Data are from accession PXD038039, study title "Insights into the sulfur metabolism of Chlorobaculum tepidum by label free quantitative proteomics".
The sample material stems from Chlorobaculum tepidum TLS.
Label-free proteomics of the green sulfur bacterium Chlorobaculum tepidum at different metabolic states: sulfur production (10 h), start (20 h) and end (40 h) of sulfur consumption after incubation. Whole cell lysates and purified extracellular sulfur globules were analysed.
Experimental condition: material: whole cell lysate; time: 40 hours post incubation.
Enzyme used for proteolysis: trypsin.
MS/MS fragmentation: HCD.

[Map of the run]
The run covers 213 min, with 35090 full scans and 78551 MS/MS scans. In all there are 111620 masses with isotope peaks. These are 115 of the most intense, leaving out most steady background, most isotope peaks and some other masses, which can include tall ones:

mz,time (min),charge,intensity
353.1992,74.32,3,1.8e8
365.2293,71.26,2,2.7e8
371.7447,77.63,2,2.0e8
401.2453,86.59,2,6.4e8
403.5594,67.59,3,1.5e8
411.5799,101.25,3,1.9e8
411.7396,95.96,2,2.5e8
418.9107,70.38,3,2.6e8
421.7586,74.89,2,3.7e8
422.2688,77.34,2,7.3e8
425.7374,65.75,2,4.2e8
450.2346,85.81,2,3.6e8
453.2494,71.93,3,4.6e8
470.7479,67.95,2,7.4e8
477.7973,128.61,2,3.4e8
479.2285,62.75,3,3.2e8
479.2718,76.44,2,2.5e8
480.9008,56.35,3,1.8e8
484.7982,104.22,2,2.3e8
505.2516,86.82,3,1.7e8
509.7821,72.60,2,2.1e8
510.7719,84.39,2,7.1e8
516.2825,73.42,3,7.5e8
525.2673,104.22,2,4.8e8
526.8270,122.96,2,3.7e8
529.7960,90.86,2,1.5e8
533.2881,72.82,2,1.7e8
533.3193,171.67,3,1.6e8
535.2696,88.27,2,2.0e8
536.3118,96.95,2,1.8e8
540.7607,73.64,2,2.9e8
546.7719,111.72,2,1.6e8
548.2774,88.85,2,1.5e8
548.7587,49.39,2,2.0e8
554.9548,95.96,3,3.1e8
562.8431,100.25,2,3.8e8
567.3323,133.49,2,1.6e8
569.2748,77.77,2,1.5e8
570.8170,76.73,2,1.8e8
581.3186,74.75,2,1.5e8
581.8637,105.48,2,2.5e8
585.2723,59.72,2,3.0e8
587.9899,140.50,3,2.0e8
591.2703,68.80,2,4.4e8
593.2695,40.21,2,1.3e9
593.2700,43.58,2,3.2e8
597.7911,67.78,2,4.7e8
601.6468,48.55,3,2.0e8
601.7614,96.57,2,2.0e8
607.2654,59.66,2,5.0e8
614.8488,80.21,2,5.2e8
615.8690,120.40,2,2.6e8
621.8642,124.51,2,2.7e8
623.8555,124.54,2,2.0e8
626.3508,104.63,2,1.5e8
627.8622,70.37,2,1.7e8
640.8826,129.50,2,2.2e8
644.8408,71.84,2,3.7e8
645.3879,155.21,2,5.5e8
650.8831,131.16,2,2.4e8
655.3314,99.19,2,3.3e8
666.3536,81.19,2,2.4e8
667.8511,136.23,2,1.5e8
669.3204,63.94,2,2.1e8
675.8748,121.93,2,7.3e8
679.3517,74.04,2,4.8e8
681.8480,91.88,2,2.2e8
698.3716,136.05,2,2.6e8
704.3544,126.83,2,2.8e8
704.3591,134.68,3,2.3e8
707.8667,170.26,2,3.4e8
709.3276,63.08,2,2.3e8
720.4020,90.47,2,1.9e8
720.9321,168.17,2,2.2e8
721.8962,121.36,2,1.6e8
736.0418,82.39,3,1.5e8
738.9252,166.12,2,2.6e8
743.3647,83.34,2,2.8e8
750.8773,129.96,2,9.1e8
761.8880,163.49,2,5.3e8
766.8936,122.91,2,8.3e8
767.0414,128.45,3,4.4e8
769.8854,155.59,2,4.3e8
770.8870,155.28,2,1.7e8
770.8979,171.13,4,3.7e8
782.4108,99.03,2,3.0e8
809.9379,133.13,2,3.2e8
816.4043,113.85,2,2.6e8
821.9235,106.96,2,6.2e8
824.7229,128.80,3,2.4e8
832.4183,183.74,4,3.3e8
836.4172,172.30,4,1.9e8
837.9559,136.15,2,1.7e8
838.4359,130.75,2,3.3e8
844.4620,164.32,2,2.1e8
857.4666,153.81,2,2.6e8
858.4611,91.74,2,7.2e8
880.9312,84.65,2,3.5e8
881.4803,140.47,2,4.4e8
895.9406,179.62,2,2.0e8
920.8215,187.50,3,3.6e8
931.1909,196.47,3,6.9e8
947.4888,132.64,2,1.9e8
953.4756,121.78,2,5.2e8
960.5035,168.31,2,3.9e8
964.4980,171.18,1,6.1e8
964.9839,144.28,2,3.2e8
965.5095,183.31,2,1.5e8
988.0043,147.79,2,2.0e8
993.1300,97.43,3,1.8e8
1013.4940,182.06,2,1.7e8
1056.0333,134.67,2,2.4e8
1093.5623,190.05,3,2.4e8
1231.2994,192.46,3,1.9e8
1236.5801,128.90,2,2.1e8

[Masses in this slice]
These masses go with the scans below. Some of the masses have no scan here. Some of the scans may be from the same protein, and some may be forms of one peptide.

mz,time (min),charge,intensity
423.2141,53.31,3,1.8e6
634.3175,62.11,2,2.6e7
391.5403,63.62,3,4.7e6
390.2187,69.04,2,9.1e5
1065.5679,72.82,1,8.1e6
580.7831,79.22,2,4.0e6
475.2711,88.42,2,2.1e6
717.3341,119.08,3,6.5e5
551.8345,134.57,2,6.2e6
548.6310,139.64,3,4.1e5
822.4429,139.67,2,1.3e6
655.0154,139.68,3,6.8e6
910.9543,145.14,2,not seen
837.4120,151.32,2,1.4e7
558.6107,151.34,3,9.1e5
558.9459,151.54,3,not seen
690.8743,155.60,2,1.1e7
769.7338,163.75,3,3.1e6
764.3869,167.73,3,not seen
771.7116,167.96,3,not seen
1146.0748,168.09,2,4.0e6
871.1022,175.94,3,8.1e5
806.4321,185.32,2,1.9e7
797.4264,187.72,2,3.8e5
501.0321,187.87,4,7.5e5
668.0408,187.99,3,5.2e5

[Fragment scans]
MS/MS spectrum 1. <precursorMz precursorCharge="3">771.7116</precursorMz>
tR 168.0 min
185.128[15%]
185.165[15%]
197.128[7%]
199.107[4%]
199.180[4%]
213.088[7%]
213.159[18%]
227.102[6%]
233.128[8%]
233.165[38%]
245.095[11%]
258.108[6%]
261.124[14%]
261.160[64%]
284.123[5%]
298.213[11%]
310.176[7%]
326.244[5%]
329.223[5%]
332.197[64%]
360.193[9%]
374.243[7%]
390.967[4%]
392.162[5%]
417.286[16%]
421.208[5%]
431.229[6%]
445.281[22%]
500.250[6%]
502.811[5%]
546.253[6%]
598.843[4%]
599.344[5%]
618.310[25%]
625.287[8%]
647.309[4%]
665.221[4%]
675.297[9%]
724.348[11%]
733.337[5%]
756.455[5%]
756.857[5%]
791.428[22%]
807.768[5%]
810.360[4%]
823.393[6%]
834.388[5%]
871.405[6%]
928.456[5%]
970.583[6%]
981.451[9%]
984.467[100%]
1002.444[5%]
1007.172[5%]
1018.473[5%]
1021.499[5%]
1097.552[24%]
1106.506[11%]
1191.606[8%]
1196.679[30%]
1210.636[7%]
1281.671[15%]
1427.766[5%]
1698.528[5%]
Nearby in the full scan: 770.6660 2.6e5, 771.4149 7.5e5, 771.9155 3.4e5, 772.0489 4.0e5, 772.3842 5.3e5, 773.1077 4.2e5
Peptide call: ASLGEPVFPEGILFTDPSTGEK, carrying a sodium ion in place of a proton (+21.982 Da) at an undetermined site
ID confidence: 0.40
Marked peaks: GEP internal at 284.123 | ILF internal at 374.243 | y6 at 618.310 | y7 at 733.337 | y14 2+ at 756.857 | y8 at 834.388 | y16-NH3 2+ at 871.405 | y17 2+ at 928.456 | y9 at 981.451 | y18-NH3 2+ at 984.467 | y19 2+ at 1021.499 | b11 at 1106.506

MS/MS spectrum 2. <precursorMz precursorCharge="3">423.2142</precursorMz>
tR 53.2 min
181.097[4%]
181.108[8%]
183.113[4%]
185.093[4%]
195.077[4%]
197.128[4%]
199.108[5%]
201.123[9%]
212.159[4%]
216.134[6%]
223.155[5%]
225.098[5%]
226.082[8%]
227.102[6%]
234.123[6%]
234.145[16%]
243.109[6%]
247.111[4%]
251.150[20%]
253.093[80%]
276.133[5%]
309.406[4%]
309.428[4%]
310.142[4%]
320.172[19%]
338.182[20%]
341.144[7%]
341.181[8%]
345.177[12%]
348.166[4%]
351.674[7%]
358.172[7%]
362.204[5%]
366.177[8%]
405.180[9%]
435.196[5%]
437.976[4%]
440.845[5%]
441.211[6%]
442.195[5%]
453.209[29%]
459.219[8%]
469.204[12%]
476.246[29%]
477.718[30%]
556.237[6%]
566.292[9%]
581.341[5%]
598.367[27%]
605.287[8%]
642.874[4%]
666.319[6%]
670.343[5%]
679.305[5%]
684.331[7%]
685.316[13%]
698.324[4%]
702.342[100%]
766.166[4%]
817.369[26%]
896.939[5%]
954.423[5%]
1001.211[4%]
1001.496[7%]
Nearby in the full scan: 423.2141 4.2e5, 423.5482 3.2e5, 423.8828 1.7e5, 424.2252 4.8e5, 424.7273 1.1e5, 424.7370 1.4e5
Peptide call: LSLHDPENQSK
ID confidence: 0.99
Marked peaks: b2-H2O at 183.113 | PE-CO internal at 199.108 | b2 at 201.123 | y2-H2O at 216.134 | LH-CO internal at 223.155 | HD-CO internal at 225.098 | PE internal at 227.102 | y2 at 234.145 | NQ internal at 243.109 | LH internal at 251.150 | HD internal at 253.093 | SLH-H2O internal at 320.172 | SLH internal at 338.182 | PEN internal at 341.144 | y3-NH3 at 345.177 | y6 2+ at 351.674 | y3 at 362.204 | LHD internal at 366.177 | SLHD internal at 453.209 | y4-NH3 at 459.219 | y8-NH3 2+ at 469.204 | y4 at 476.246 | y8 2+ at 477.718 | PENQS internal at 556.237 | b5 at 566.292 | y5 at 605.287 | y6-H2O at 684.331 | y6-NH3 at 685.316 | y6 at 702.342 | y7 at 817.369 | y8 at 954.423

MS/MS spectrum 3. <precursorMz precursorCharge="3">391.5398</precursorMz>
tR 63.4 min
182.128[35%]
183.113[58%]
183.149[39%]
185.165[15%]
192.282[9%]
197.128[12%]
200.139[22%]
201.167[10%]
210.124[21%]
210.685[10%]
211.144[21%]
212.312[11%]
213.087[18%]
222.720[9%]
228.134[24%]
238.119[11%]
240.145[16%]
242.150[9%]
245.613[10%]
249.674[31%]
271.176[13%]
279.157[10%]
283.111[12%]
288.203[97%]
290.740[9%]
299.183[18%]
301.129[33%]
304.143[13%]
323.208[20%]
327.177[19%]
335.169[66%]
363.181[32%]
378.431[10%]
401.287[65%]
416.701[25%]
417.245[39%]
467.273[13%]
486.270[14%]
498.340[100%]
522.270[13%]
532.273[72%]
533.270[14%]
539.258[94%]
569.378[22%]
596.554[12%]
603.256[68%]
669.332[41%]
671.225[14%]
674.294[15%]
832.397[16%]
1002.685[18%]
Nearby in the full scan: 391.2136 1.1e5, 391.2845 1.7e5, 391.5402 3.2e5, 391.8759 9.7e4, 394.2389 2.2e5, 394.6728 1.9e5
Peptide call: QVIYHDELR
ID confidence: 0.99
Marked peaks: a2 at 200.139 | b2-H2O at 210.124 | b2 at 228.134 | y2-NH3 at 271.176 | y2 at 288.203 | b3-H2O at 323.208 | y5 2+ at 335.169 | y6 2+ at 416.701 | y3 at 417.245 | b4-H2O at 486.270 | y4 at 532.273 | y5 at 669.332 | y6 at 832.397
Looks chimeric with: RM(ox)SPDAPIIR, 3+, precursor 391.21. Ions: b2 at 304.143 | y3 at 401.287 | y4 at 498.340 | y5 at 569.378 | b5 at 603.256 | b6 at 674.294

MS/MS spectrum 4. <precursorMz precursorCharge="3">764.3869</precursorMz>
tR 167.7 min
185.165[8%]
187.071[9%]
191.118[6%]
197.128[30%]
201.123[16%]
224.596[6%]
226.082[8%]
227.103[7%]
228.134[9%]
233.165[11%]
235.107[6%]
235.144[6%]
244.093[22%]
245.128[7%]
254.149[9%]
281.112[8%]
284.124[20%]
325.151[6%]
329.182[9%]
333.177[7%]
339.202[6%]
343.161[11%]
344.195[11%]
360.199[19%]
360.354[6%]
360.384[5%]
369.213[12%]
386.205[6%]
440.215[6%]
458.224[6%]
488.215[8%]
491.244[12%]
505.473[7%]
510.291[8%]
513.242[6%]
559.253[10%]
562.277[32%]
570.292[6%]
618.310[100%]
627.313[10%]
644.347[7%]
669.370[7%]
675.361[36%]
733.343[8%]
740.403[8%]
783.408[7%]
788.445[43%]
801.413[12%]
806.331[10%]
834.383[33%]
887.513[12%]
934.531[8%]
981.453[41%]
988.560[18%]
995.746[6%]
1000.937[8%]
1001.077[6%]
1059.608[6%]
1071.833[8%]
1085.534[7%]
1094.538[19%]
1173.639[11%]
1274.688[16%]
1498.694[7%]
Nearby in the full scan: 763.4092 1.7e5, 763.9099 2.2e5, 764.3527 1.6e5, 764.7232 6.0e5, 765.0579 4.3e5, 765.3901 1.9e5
Peptide call: ASLGEPVFPEGILFTDPSTGEK
ID confidence: 0.90
Marked peaks: b3-H2O at 254.149 | GEP internal at 284.124 | b4 at 329.182 | y3 at 333.177 | PSTG internal at 343.161 | PVF internal at 344.195 | b5-H2O at 440.215 | b5 at 458.224 | PEGIL internal at 510.291 | PVFPE internal at 570.292 | y6 at 618.310 | PVFPEG internal at 627.313 | y7 at 733.343 | b8-H2O at 783.408 | b8 at 801.413 | y8 at 834.383 | y9 at 981.453 | y10 at 1094.538

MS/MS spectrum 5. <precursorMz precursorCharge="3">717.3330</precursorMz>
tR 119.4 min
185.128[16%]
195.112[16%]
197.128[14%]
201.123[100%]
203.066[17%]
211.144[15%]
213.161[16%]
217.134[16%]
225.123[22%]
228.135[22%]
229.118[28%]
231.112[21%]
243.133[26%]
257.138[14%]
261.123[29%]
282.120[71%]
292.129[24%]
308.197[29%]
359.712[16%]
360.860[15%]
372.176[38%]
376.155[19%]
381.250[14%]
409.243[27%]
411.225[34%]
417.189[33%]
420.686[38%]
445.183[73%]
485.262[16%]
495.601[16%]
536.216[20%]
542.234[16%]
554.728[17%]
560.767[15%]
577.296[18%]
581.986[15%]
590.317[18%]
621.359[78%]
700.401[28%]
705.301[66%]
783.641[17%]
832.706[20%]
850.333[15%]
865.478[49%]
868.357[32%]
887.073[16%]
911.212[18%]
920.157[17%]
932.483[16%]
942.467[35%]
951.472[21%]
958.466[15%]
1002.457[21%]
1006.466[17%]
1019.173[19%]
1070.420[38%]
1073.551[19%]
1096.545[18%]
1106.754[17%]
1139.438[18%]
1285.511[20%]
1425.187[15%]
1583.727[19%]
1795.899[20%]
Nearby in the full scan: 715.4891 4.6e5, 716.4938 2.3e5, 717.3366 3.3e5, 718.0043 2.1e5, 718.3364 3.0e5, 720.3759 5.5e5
Peptide call: SGHYPYYSDSQFPPLTYK
ID confidence: 0.99
Marked peaks: b3 at 282.120 | PPL internal at 308.197 | y6 2+ at 359.712 | PPLT internal at 409.243 | y3 at 411.225 | a4 at 417.189 | b4 at 445.183 | b5 at 542.234 | y5 at 621.359 | y6-H2O at 700.401 | b6 at 705.301 | y7 at 865.478 | b7 at 868.357 | b17 2+ at 1002.457 | b9 at 1070.420 | b10-H2O at 1139.438 | b11 at 1285.511

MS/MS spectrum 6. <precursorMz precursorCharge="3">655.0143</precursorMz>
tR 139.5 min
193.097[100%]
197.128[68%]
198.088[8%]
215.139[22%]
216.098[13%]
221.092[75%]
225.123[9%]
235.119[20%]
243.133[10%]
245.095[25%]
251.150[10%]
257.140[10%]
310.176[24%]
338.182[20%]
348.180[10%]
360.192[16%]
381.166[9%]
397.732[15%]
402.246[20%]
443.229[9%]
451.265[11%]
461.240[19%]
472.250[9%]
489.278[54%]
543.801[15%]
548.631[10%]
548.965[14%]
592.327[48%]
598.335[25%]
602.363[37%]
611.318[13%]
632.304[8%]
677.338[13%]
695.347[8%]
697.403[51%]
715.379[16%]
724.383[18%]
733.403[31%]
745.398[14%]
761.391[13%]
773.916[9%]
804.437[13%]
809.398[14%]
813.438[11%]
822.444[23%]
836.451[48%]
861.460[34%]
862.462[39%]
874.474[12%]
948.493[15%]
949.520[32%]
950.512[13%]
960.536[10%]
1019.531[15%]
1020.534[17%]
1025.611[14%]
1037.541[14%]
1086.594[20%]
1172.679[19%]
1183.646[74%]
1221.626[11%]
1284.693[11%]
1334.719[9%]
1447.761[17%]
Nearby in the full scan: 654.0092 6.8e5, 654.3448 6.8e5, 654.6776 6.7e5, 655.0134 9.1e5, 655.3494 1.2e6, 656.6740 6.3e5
Peptide call: GYVPVYTPHIGNIELYK
ID confidence: 0.99
Marked peaks: a2 at 193.097 | b2 at 221.092 | y2 at 310.176 | YVP internal at 360.192 | PVYT internal at 461.240 | y9 2+ at 543.801 | y14 3+ at 548.631 | y14 3+ isotope at 548.965 | y10 2+ at 592.327 | PVYTPH internal at 695.347 | y12-H2O 2+ at 715.379 | y12 2+ at 724.383 | y13 2+ at 773.916 | y14-H2O 2+ at 813.438 | y14 2+ at 822.444 | y7 at 836.451 | y9 at 1086.594 | y10 at 1183.646 | y11 at 1284.693 | y12 at 1447.761

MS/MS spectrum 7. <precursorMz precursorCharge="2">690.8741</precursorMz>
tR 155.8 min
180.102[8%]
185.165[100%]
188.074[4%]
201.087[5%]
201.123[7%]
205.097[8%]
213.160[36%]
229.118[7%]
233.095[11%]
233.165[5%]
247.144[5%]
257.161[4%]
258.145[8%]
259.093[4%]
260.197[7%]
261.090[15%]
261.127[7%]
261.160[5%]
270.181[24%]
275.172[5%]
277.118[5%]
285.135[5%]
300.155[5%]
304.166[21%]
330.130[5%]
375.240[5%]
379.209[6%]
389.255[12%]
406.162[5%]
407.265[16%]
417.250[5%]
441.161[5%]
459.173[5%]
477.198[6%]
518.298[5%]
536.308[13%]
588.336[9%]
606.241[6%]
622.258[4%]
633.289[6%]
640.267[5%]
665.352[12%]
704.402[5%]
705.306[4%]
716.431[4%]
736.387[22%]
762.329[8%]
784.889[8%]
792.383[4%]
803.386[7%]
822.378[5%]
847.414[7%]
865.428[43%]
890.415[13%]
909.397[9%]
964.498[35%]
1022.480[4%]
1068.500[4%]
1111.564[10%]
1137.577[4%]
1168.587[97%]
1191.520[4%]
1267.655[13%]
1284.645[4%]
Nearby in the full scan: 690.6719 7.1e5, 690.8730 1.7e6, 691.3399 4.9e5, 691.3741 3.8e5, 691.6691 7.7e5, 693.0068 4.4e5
Peptide call: IVGFVEAEEFLK
ID confidence: 0.99
Marked peaks: a2 at 185.165 | EA internal at 201.087 | VE-CO internal at 201.123 | GF internal at 205.097 | b2 at 213.160 | VE internal at 229.118 | FL-CO internal at 233.165 | FV internal at 247.144 | EE internal at 259.093 | y2 at 260.197 | FL internal at 261.160 | b3 at 270.181 | EF internal at 277.118 | VEA internal at 300.155 | VGF internal at 304.166 | EAE internal at 330.130 | y3-H2O at 389.255 | EEF internal at 406.162 | y3 at 407.265 | b4 at 417.250 | EAEE internal at 459.173 | AEEF internal at 477.198 | y4-H2O at 518.298 | y4 at 536.308 | y5 at 665.352 | y6 at 736.387 | y7-H2O at 847.414 | y7 at 865.428 | y8 at 964.498 | y9 at 1111.564 | y10 at 1168.587 | y11 at 1267.655

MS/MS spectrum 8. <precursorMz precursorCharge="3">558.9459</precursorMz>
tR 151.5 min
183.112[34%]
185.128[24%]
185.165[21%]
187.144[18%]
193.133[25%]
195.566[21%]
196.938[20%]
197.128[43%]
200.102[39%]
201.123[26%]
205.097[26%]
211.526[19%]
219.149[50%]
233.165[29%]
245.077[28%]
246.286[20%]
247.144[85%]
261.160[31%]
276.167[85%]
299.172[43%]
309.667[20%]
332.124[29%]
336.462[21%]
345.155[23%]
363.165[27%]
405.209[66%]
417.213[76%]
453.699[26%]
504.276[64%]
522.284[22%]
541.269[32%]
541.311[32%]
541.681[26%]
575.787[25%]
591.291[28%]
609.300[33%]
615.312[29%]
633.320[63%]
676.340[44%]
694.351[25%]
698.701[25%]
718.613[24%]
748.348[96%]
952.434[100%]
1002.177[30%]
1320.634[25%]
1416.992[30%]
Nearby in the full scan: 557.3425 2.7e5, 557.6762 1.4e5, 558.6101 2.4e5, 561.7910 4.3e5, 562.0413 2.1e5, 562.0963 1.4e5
Peptide call: FVFNTLGFDEVETR with an M+1 precursor
ID confidence: 0.99
Marked peaks: GF internal at 205.097 | a2 at 219.149 | DE internal at 245.077 | b2 at 247.144 | y2 at 276.167 | FNT-H2O internal at 345.155 | FNT internal at 363.165 | y3 at 405.209 | y4 at 504.276 | b5-H2O at 591.291 | b5 at 609.300 | y5-H2O at 615.312 | y5 at 633.320 | y6 at 748.348 | y8 at 952.434

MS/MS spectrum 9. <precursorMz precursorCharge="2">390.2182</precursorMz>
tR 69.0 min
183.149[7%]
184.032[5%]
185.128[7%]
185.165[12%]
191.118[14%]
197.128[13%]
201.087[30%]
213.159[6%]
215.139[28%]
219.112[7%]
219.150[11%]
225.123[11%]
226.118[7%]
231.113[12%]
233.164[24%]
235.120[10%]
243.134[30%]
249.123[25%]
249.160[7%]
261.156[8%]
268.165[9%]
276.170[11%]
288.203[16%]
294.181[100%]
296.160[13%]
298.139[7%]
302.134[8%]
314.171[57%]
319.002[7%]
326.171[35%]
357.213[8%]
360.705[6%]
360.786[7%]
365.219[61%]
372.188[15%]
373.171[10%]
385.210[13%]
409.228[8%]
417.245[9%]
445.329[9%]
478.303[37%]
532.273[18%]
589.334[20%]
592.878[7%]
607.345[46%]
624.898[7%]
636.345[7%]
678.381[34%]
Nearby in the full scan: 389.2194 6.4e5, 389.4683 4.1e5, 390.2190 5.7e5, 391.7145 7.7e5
Peptide call: TAELAFK
ID confidence: 0.99
Marked peaks: y2-H2O at 276.170 | y2 at 294.181 | AEL-H2O internal at 296.160 | b3 at 302.134 | AEL internal at 314.171 | y3 at 365.219 | AELA internal at 385.210 | y4 at 478.303 | y5-H2O at 589.334 | y5 at 607.345 | y6 at 678.381

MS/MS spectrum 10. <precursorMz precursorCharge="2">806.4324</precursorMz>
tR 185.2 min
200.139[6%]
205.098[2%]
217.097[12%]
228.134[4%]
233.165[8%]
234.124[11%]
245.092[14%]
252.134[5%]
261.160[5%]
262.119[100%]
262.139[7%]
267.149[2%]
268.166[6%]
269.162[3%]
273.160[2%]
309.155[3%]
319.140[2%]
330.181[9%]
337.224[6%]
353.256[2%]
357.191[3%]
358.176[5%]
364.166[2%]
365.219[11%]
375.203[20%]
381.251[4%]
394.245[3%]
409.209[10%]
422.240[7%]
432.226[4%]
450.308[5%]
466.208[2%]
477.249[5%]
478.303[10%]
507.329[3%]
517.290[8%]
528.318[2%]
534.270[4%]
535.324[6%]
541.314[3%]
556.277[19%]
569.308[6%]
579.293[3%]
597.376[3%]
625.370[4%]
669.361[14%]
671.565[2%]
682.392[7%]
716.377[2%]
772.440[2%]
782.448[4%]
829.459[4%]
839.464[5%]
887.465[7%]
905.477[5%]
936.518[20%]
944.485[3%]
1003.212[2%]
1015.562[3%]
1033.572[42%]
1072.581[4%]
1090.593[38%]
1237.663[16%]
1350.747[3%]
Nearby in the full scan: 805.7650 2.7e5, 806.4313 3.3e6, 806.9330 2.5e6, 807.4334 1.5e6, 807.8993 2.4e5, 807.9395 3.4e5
Peptide call: FNLFGPPGIIFFDK
ID confidence: 0.99
Marked peaks: NL-CO internal at 200.139 | FG internal at 205.098 | NL internal at 228.134 | LF-CO internal at 233.165 | a2 at 234.124 | b2-NH3 at 245.092 | GPP internal at 252.134 | LF internal at 261.160 | b2 at 262.119 | y2 at 262.139 | PGI internal at 268.166 | GPPG internal at 309.155 | b3-H2O at 357.191 | b3-NH3 at 358.176 | PPGI internal at 365.219 | b3 at 375.203 | PGII internal at 381.251 | y3 at 409.209 | NLFG internal at 432.226 | PPGII internal at 478.303 | y9 2+ at 517.290 | PGIIF internal at 528.318 | y4 at 556.277 | b5 at 579.293 | PPGIIF internal at 625.370 | y5 at 669.361 | y6 at 782.448 | y7 at 839.464 | y8 at 936.518 | y9-H2O at 1015.562 | y9 at 1033.572 | y10-H2O at 1072.581 | y10 at 1090.593 | y11 at 1237.663

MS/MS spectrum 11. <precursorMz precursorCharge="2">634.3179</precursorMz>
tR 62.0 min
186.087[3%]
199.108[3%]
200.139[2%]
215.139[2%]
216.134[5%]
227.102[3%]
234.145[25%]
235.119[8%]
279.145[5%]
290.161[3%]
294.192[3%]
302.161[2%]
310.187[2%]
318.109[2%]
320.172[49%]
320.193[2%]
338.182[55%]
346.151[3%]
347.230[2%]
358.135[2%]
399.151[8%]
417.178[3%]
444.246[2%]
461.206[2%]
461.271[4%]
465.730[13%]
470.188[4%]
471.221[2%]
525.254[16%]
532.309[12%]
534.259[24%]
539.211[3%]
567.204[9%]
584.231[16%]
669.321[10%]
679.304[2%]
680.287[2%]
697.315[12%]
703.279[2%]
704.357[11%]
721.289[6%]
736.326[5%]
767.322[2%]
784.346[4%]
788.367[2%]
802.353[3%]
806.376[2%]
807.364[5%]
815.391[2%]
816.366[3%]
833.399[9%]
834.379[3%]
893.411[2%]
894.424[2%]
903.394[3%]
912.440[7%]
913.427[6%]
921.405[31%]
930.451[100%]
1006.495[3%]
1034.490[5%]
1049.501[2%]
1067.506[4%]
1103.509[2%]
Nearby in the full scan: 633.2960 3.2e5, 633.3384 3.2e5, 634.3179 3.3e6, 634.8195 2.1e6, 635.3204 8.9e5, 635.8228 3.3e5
Peptide call: LSHLDPENQSK
ID confidence: 0.75
Marked peaks: PE-CO internal at 199.108 | y2-H2O at 216.134 | PE internal at 227.102 | y2 at 234.145 | a3 at 310.187 | b3-H2O at 320.172 | b3 at 338.182 | y8 2+ at 465.730 | y9-H2O 2+ at 525.254 | y9 2+ at 534.259 | y8-H2O at 912.440 | y8-NH3 at 913.427 | y8 at 930.451 | a9 at 1006.495 | b9 at 1034.490 | y9-H2O at 1049.501 | y9 at 1067.506 | b10-H2O at 1103.509

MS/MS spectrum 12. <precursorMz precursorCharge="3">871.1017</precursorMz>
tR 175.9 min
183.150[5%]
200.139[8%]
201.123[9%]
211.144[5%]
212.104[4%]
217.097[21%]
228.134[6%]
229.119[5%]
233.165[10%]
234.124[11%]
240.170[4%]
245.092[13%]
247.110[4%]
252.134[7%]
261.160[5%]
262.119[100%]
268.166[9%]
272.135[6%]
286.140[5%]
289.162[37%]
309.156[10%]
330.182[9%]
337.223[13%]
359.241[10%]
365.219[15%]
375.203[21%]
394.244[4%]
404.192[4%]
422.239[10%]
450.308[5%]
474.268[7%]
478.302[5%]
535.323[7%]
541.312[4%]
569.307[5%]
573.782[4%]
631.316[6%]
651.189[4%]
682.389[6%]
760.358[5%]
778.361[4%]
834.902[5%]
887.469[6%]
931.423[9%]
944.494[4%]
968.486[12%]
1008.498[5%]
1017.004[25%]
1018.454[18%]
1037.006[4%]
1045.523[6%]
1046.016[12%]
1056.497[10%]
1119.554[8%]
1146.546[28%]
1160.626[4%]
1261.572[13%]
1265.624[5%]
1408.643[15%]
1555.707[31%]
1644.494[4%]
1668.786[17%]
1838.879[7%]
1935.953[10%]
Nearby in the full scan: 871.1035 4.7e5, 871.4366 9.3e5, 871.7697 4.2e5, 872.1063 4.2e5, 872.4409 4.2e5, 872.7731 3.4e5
Compared with scan 10, the neutral mass is about 999.43 Da heavier. The peaks in common include that scan's b2 and b3. Moved by the same mass: scan 10's y2 to 1261.572 (y11 here), y3 to 1408.643 (y12 here), y4 to 1555.707 (y13 here), y5 to 1668.786 (y14 here), y7 to 1838.879 (y16 here).
Peptide call: FNLFGPPGIIFFDKSGNEQVDNR
ID confidence: 0.99
Marked peaks: NL-CO internal at 200.139 | NL internal at 228.134 | LF-CO internal at 233.165 | a2 at 234.124 | b2-NH3 at 245.092 | y4 2+ at 252.134 | LF internal at 261.160 | b2 at 262.119 | PGI internal at 268.166 | y2-NH3 at 272.135 | y2 at 289.162 | GPPG internal at 309.156 | PPGI internal at 365.219 | b3 at 375.203 | y3 at 404.192 | PPGII internal at 478.302 | y10 2+ at 573.782 | y5 at 631.316 | y6 at 760.358 | y13 2+ at 778.361 | y14 2+ at 834.902 | y8 at 931.423 | y17 2+ at 968.486 | y18-NH3 2+ at 1008.498 | y18 2+ at 1017.004 | y9 at 1018.454 | y19-NH3 2+ at 1037.006 | y19 2+ at 1045.523 | b19-H2O 2+ at 1046.016 | y10 at 1146.546 | y11 at 1261.572 | y12 at 1408.643 | y13 at 1555.707 | y14 at 1668.786 | y16 at 1838.879 | y17 at 1935.953

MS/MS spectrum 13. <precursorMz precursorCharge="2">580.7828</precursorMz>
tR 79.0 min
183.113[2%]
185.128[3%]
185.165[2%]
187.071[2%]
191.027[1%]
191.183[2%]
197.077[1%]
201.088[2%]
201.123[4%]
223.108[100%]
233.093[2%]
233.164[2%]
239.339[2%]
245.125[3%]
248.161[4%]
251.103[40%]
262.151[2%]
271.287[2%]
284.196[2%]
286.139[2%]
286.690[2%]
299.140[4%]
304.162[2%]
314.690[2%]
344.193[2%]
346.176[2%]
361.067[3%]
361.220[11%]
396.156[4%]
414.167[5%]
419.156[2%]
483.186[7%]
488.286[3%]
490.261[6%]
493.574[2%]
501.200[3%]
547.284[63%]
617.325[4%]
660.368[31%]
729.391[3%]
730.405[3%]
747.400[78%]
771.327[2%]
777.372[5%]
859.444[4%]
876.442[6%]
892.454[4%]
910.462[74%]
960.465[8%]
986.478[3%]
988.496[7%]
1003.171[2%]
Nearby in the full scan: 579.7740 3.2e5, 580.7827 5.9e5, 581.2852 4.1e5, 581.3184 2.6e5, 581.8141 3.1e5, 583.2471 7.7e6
Peptide call: SYYSIGEVSR
ID confidence: 0.99
Marked peaks: SI-H2O internal at 183.113 | GE internal at 187.071 | SI internal at 201.123 | a2 at 223.108 | b2-H2O at 233.093 | y2-NH3 at 245.125 | b2 at 251.103 | y2 at 262.151 | GEV internal at 286.139 | y3-NH3 at 344.193 | y3 at 361.220 | b3-H2O at 396.156 | b3 at 414.167 | b4-H2O at 483.186 | y4 at 490.261 | b4 at 501.200 | y5 at 547.284 | y6 at 660.368 | y7-H2O at 729.391 | y7 at 747.400 | y8-H2O at 892.454 | y8 at 910.462

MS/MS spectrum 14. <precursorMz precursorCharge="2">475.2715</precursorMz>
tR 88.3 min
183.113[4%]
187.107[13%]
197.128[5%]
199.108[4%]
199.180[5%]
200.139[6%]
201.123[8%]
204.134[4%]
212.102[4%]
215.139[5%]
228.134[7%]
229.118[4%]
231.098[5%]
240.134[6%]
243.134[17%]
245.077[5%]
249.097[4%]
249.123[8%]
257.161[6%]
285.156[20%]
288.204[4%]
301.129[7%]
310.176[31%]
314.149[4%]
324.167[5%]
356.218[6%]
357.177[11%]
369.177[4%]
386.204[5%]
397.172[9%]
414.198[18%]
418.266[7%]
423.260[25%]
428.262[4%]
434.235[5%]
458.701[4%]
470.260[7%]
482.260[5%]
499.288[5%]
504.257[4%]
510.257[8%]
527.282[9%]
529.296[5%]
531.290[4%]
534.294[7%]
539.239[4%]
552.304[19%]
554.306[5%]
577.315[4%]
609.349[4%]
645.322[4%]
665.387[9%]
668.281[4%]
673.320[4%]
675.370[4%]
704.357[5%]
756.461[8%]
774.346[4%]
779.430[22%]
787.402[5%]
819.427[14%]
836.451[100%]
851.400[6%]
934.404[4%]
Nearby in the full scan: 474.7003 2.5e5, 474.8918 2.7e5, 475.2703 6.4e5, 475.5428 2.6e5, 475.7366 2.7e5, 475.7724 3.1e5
Peptide call: IGNIELYK
ID confidence: 0.99
Marked peaks: NI-CO internal at 200.139 | IE-CO internal at 215.139 | NI internal at 228.134 | IE internal at 243.134 | a3 at 257.161 | b3 at 285.156 | y2 at 310.176 | IEL internal at 356.218 | NIE internal at 357.177 | GNIE internal at 414.198 | y3 at 423.260 | NIEL internal at 470.260 | a5 at 499.288 | b5-NH3 at 510.257 | b5 at 527.282 | y4-H2O at 534.294 | y4 at 552.304 | y5 at 665.387 | y6 at 779.430 | y7-NH3 at 819.427 | y7 at 836.451

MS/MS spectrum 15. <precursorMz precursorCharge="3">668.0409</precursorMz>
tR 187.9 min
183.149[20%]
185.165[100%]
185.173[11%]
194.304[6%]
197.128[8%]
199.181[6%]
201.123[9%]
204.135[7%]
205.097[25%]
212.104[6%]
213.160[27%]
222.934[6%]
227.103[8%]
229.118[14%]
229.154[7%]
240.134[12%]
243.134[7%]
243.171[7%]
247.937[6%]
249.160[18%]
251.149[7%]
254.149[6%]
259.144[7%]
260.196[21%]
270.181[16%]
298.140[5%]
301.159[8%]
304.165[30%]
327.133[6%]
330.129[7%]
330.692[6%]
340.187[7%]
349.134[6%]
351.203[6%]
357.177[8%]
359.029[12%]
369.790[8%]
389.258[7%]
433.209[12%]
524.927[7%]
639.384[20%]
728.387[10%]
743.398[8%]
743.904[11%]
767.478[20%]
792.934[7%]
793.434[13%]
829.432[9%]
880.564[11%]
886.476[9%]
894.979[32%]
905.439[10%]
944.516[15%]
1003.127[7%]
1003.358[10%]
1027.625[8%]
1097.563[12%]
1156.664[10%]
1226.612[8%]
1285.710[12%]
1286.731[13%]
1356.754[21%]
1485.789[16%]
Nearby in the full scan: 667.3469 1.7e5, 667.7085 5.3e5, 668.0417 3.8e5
Peptide call: IVGFVEAEEFLKHLEKL with an M+1 precursor
ID confidence: 0.99
Marked peaks: a2 at 185.165 | VE-CO internal at 201.123 | GF internal at 205.097 | b2 at 213.160 | VE internal at 229.118 | LE internal at 243.134 | y2-NH3 at 243.171 | HL internal at 251.149 | y2 at 260.196 | b3 at 270.181 | VGF internal at 304.165 | EAE internal at 330.129 | GFVE internal at 433.209 | y5 at 639.384 | y12 2+ at 743.398 | y12 2+ isotope at 743.904 | y6 at 767.478 | y13 2+ at 792.934 | y13 2+ isotope at 793.434 | y7 at 880.564 | y15-NH3 2+ at 886.476 | y15 2+ at 894.979 | y16 2+ at 944.516 | y8 at 1027.625 | y9 at 1156.664 | y10 at 1285.710 | y11 at 1356.754 | y12 at 1485.789

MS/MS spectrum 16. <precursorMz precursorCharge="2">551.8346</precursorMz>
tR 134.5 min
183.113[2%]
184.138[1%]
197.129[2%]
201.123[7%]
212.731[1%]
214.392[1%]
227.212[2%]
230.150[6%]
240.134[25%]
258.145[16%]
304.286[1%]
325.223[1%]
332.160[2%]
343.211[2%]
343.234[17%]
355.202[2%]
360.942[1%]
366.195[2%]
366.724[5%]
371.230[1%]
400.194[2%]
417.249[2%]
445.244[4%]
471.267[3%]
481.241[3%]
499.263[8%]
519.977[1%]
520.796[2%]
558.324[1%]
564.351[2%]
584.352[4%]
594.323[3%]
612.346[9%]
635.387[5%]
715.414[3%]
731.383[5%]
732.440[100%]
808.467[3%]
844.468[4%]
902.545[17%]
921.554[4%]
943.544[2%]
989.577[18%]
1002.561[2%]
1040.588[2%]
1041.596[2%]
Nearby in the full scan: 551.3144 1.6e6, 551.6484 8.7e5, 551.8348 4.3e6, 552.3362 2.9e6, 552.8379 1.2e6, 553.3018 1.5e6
Peptide call: ISGIPAYLLR
ID confidence: 0.99
Marked peaks: b2-H2O at 183.113 | b2 at 201.123 | a3 at 230.150 | b3-H2O at 240.134 | b3 at 258.145 | PAY internal at 332.160 | a4 at 343.234 | y6 2+ at 366.724 | b4 at 371.230 | IPAY internal at 445.244 | PAYLL internal at 558.324 | y4 at 564.351 | y5 at 635.387 | y6-NH3 at 715.414 | y6 at 732.440 | y8 at 902.545 | y9 at 989.577
Looks chimeric with: RDGAVLPVLHLNGYK, 3+, precursor 551.31. Ions: b4 at 400.194 | y4 at 481.241 | b5 at 499.263 | y5 at 594.323 | b6 at 612.346 | y6 at 731.383 | b8 at 808.467 | y7 at 844.468 | b9 at 921.554 | y9 at 1040.588

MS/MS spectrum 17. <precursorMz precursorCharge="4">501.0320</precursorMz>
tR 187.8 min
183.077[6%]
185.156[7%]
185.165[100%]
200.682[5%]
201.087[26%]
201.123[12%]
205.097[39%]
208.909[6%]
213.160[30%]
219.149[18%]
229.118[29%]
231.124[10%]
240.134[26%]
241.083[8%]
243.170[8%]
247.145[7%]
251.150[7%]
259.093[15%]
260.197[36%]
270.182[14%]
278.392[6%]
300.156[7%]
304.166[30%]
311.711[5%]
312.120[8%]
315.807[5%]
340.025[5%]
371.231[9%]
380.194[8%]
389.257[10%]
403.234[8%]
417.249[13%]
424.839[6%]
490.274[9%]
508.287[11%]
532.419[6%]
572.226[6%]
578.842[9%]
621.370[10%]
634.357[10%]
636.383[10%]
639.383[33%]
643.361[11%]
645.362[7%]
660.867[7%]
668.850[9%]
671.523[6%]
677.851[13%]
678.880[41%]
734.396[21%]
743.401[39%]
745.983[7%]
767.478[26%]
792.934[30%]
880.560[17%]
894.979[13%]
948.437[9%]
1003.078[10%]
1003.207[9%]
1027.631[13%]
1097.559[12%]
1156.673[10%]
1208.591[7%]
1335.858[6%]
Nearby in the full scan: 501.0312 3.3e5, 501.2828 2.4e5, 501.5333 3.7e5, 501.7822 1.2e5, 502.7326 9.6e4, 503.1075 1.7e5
Relative to scan 7, this peptide measures about 620.37 Da heavier. Shared peaks include scan 7's b2, b3 and b4. Shifted by that mass: scan 7's y2 to 880.560 (y7 here), y3 to 1027.631 (y8 here), y4 to 1156.673 (y9 here).
Peptide call: IVGFVEAEEFLKHLEKL
ID confidence: 0.99
Marked peaks: EA-H2O internal at 183.077 | a2 at 185.165 | EA internal at 201.087 | VE-CO internal at 201.123 | GF internal at 205.097 | b2 at 213.160 | FV-CO internal at 219.149 | VE internal at 229.118 | EE-H2O internal at 241.083 | y2-NH3 at 243.170 | FV internal at 247.145 | HL internal at 251.150 | EE internal at 259.093 | y2 at 260.197 | b3 at 270.182 | VEA internal at 300.156 | VGF internal at 304.166 | y3-H2O at 371.231 | HLE internal at 380.194 | a4 at 389.257 | VGFV internal at 403.234 | b4 at 417.249 | KHLE internal at 508.287 | y9 2+ at 578.842 | y5-H2O at 621.370 | y10-H2O 2+ at 634.357 | y5 at 639.383 | y10 2+ at 643.361 | b6 at 645.362 | y11 2+ at 678.880 | y12-H2O 2+ at 734.396 | y12 2+ at 743.401 | y6 at 767.478 | y13 2+ at 792.934 | y7 at 880.560 | y15 2+ at 894.979 | y8 at 1027.631 | y9 at 1156.673

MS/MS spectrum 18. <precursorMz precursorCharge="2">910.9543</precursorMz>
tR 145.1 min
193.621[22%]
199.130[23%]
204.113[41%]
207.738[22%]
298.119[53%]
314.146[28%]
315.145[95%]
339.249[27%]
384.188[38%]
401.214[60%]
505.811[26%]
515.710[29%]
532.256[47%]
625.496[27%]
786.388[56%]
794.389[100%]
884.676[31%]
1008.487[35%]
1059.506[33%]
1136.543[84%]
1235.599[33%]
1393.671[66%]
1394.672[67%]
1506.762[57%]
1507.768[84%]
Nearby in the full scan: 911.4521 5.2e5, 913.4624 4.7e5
Peptide call: WQLGTVQVDYVMPER
ID confidence: 0.99
Marked peaks: b2-NH3 at 298.119 | b2 at 315.145 | y3-NH3 at 384.188 | y3 at 401.214 | y4 at 532.256 | y6 at 794.389 | y8 at 1008.487 | y9 at 1136.543 | y10 at 1235.599 | y12 at 1393.671 | y12 isotope at 1394.672 | y13 at 1506.762 | y13 isotope at 1507.768

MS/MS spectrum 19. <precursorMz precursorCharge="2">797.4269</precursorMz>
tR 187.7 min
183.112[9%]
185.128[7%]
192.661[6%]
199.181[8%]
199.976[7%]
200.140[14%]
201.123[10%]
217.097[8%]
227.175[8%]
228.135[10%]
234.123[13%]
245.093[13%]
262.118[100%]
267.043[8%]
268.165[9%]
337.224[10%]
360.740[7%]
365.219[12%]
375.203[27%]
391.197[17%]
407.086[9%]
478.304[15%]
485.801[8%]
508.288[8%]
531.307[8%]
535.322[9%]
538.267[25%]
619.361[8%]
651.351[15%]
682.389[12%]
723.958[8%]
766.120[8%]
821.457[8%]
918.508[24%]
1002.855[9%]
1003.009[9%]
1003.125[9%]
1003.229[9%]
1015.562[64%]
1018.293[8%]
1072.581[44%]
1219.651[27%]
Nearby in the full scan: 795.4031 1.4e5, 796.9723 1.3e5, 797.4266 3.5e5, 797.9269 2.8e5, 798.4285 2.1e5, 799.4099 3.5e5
Compared with scan 10, the neutral mass is about 18.01 Da lighter. The peaks in common include scan 10's b2 and b3. Shifted by that mass: scan 10's y3 to 391.197, y4 to 538.267, y5 to 651.351, y7 to 821.457, y8 to 918.508.
Peptide call: FNLFGPPGIIFFD(-h2o)K
ID confidence: 0.90
Marked peaks: II-CO internal at 199.181 | NL-CO internal at 200.140 | II internal at 227.175 | NL internal at 228.135 | a2 at 234.123 | b2-NH3 at 245.093 | b2 at 262.118 | PGI internal at 268.165 | PPGI internal at 365.219 | b3 at 375.203 | y3 at 391.197 | PPGII internal at 478.304 | y9 2+ at 508.288 | y4 at 538.267 | y5 at 651.351 | y7 at 821.457 | y8 at 918.508 | y9 at 1015.562 | y10 at 1072.581 | y11 at 1219.651

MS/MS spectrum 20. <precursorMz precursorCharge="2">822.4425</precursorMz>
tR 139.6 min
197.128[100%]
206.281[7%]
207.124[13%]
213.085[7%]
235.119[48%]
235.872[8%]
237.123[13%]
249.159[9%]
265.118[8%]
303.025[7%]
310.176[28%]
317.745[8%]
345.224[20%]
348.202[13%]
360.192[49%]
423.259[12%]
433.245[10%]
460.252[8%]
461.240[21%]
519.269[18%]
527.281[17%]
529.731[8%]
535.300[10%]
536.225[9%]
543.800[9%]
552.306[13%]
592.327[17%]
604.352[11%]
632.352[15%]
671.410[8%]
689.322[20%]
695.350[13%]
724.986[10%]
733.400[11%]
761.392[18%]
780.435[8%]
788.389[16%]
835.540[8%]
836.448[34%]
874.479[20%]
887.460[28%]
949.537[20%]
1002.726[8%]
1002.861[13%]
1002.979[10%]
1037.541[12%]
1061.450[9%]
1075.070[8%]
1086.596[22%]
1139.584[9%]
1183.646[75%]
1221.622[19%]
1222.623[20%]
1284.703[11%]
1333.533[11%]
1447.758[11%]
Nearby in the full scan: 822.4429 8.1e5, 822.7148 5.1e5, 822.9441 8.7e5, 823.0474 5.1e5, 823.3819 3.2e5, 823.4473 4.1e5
Compared with scan 6, the neutral mass is about 319.15 Da lighter. The two peak together, so the shorter may have broken off the longer in the ion source. Recurring here: scan 6's y2, y7, y9, y9 2+, y10, y10 2+, y11 and y12.
Peptide call: PVYTPHIGNIELYK
ID confidence: 0.99
Marked peaks: b2 at 197.128 | PH-CO internal at 207.124 | PH internal at 235.119 | YT-CO internal at 237.123 | YT internal at 265.118 | y2 at 310.176 | PHI internal at 348.202 | b3 at 360.192 | y3 at 423.259 | a4 at 433.245 | b4 at 461.240 | PHIGN internal at 519.269 | y9 2+ at 543.800 | y4 at 552.306 | y10 2+ at 592.327 | PHIGNI internal at 632.352 | b6 at 695.350 | y7 at 836.448 | y8 at 949.537 | y9 at 1086.596 | y10 at 1183.646 | b11 at 1221.622 | b11 isotope at 1222.623 | y11 at 1284.703 | y12 at 1447.758

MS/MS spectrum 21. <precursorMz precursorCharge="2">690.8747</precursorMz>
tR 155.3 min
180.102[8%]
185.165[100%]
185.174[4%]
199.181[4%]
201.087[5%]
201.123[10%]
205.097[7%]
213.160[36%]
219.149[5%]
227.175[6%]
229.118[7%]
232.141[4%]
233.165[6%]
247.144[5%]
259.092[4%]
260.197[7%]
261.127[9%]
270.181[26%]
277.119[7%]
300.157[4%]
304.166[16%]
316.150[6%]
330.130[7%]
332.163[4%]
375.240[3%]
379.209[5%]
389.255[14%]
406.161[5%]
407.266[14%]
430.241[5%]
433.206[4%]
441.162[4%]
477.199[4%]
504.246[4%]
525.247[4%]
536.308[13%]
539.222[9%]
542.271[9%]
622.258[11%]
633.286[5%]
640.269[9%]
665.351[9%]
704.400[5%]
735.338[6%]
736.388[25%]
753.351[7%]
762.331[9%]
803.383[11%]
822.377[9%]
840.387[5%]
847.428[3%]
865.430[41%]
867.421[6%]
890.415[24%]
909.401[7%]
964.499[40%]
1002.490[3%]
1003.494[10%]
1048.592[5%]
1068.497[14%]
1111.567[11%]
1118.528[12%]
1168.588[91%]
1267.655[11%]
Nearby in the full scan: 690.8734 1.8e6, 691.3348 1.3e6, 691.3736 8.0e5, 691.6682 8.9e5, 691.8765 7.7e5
Same precursor as scan 7. The peaks in common include scan 7's y4, y5, y6, y7, y8, y9, y10 and y11.
Peptide call: IVGFVEAEEFLK
ID confidence: 0.99
Marked peaks: a2 at 185.165 | EA internal at 201.087 | VE-CO internal at 201.123 | GF internal at 205.097 | b2 at 213.160 | FV-CO internal at 219.149 | VE internal at 229.118 | FV internal at 247.144 | EE internal at 259.092 | y2 at 260.197 | b3 at 270.181 | EF internal at 277.119 | VEA internal at 300.157 | VGF internal at 304.166 | EAE internal at 330.130 | y3-H2O at 389.255 | EEF internal at 406.161 | y3 at 407.266 | GFVE internal at 433.206 | AEEF internal at 477.199 | y4 at 536.308 | y5 at 665.351 | y6 at 736.388 | y7-H2O at 847.428 | y7 at 865.430 | y8 at 964.499 | y9 at 1111.567 | y10 at 1168.588 | y11 at 1267.655
Looks chimeric with: HGNTETISLDISNFYFGR, 3+, precursor 691.00. Ions: y2 at 232.141 | y3 at 379.209 | b5 at 539.222 | y4 at 542.271 | b6 at 640.269 | b7 at 753.351 | y6 at 803.383 | b8 at 840.387 | y7 at 890.415 | y8 at 1003.494 | b10 at 1068.497 | y9 at 1118.528

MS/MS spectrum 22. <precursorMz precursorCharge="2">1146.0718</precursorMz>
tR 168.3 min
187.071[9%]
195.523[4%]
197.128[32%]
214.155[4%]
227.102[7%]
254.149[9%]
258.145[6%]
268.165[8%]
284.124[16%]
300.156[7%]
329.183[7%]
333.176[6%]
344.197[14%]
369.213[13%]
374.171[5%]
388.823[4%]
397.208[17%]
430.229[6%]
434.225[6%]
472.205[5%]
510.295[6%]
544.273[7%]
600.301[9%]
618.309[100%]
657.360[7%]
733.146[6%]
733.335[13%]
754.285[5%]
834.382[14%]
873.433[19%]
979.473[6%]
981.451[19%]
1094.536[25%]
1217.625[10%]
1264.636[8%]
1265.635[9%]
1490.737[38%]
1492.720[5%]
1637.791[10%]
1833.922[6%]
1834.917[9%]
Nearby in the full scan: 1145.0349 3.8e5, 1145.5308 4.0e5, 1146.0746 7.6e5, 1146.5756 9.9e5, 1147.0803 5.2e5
The same neutral mass as scan 4, at another charge. Recurring here: scan 4's b4, y3, y6, y7, y8, y9 and y10.
Peptide call: ASLGEPVFPEGILFTDPSTGEK
ID confidence: 0.99
Marked peaks: GE internal at 187.071 | PV internal at 197.128 | EP internal at 227.102 | b3-H2O at 254.149 | y2-H2O at 258.145 | GEP internal at 284.124 | LGE internal at 300.156 | b4 at 329.183 | y3 at 333.176 | PVF internal at 344.197 | FPE internal at 374.171 | LGEP internal at 397.208 | y4 at 434.225 | PSTGE internal at 472.205 | PEGIL internal at 510.295 | y6-H2O at 600.301 | y6 at 618.309 | PEGILF internal at 657.360 | y7 at 733.335 | y8 at 834.382 | y9 at 981.451 | y10 at 1094.536 | y12 at 1264.636 | y12 isotope at 1265.635 | y14 at 1490.737 | y15 at 1637.791 | y17 at 1833.922 | y17 isotope at 1834.917

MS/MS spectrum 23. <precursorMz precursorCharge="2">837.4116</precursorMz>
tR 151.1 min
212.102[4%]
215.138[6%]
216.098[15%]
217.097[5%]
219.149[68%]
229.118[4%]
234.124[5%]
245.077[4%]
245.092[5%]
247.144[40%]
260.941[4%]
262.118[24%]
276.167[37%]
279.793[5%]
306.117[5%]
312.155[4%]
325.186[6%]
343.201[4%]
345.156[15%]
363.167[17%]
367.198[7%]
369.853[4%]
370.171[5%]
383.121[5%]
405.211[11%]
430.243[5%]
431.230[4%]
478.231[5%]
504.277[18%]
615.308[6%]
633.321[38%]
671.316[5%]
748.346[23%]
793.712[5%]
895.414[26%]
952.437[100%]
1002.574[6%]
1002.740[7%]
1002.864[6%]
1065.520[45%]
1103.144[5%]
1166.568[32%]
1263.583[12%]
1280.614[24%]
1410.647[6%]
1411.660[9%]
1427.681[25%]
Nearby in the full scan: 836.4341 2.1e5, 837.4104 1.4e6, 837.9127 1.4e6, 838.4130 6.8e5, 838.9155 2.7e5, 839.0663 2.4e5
Peptide call: FVFNTLGFDEVETR
ID confidence: 0.99
Marked peaks: TL internal at 215.138 | NT internal at 216.098 | a2 at 219.149 | EV internal at 229.118 | FN-CO internal at 234.124 | DE internal at 245.077 | b2 at 247.144 | FN internal at 262.118 | y2 at 276.167 | FNT-H2O internal at 345.156 | FNT internal at 363.167 | y3 at 405.211 | y4 at 504.277 | y5-H2O at 615.308 | y5 at 633.321 | y6 at 748.346 | y7 at 895.414 | y8 at 952.437 | y9 at 1065.520 | y10 at 1166.568 | y11-NH3 at 1263.583 | y11 at 1280.614 | y12-NH3 at 1410.647 | y12-NH3 isotope at 1411.660 | y12 at 1427.681

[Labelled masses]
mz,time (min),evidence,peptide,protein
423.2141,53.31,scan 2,LSLHDPENQSK,thrS
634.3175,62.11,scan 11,LSHLDPENQSK (uncertain),-
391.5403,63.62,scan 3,QVIYHDELR,dsbD
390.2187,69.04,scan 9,TAELAFK,dsbD
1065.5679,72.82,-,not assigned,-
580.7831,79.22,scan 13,SYYSIGEVSR,"Transcriptional regulator, MerR family (Q8KCC3)"
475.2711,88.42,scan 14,IGNIELYK,thrS
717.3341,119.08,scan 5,SGHYPYYSDSQFPPLTYK,thrS
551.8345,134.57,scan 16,ISGIPAYLLR,"Transcriptional regulator, MerR family (Q8KCC3)"
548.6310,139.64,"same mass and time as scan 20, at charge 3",PVYTPHIGNIELYK,thrS
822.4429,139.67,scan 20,PVYTPHIGNIELYK,thrS
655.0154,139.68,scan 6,GYVPVYTPHIGNIELYK,thrS
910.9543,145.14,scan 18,WQLGTVQVDYVMPER,thrS
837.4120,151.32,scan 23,FVFNTLGFDEVETR,thrS
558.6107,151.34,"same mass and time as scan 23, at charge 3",FVFNTLGFDEVETR,thrS
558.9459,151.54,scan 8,FVFNTLGFDEVETR with an M+1 precursor,thrS
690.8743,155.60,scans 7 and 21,IVGFVEAEEFLK,dsbD
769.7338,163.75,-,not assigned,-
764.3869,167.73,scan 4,ASLGEPVFPEGILFTDPSTGEK,dsbD
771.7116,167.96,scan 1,"ASLGEPVFPEGILFTDPSTGEK plus a sodium ion in place of a proton (+21.982 Da), site not determined (only a guess)","dsbD, if the peptide is right"
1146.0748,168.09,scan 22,ASLGEPVFPEGILFTDPSTGEK,dsbD
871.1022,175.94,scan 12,FNLFGPPGIIFFDKSGNEQVDNR,dsbD
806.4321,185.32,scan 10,FNLFGPPGIIFFDK,dsbD
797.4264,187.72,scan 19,FNLFGPPGIIFFD(-h2o)K,dsbD
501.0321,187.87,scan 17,IVGFVEAEEFLKHLEKL,dsbD
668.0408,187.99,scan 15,IVGFVEAEEFLKHLEKL with an M+1 precursor,dsbD

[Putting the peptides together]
- Scans 2, 5, 6, 8, 14, 18, 20 and 23: 7 peptides of Threonine--tRNA ligase (thrS, Q8KAN0). These scans cover residues 300-316, 318-335, 423-447 and 499-513 of its 657 residues.
- Scans 3, 4, 7, 9, 10, 12, 15, 17, 19, 21 and 22: 7 peptides of Thiol:disulfide interchange protein DsbD (dsbD, Q8KDH5). These scans cover residues 59-89, 488-494 and 568-607 of its 607 residues. Scan 1 may belong here too.
- Scans 13 and 16: 2 peptides of Transcriptional regulator, MerR family (CT1500, Q8KCC3). These scans cover residues 8-27 of its 134 residues.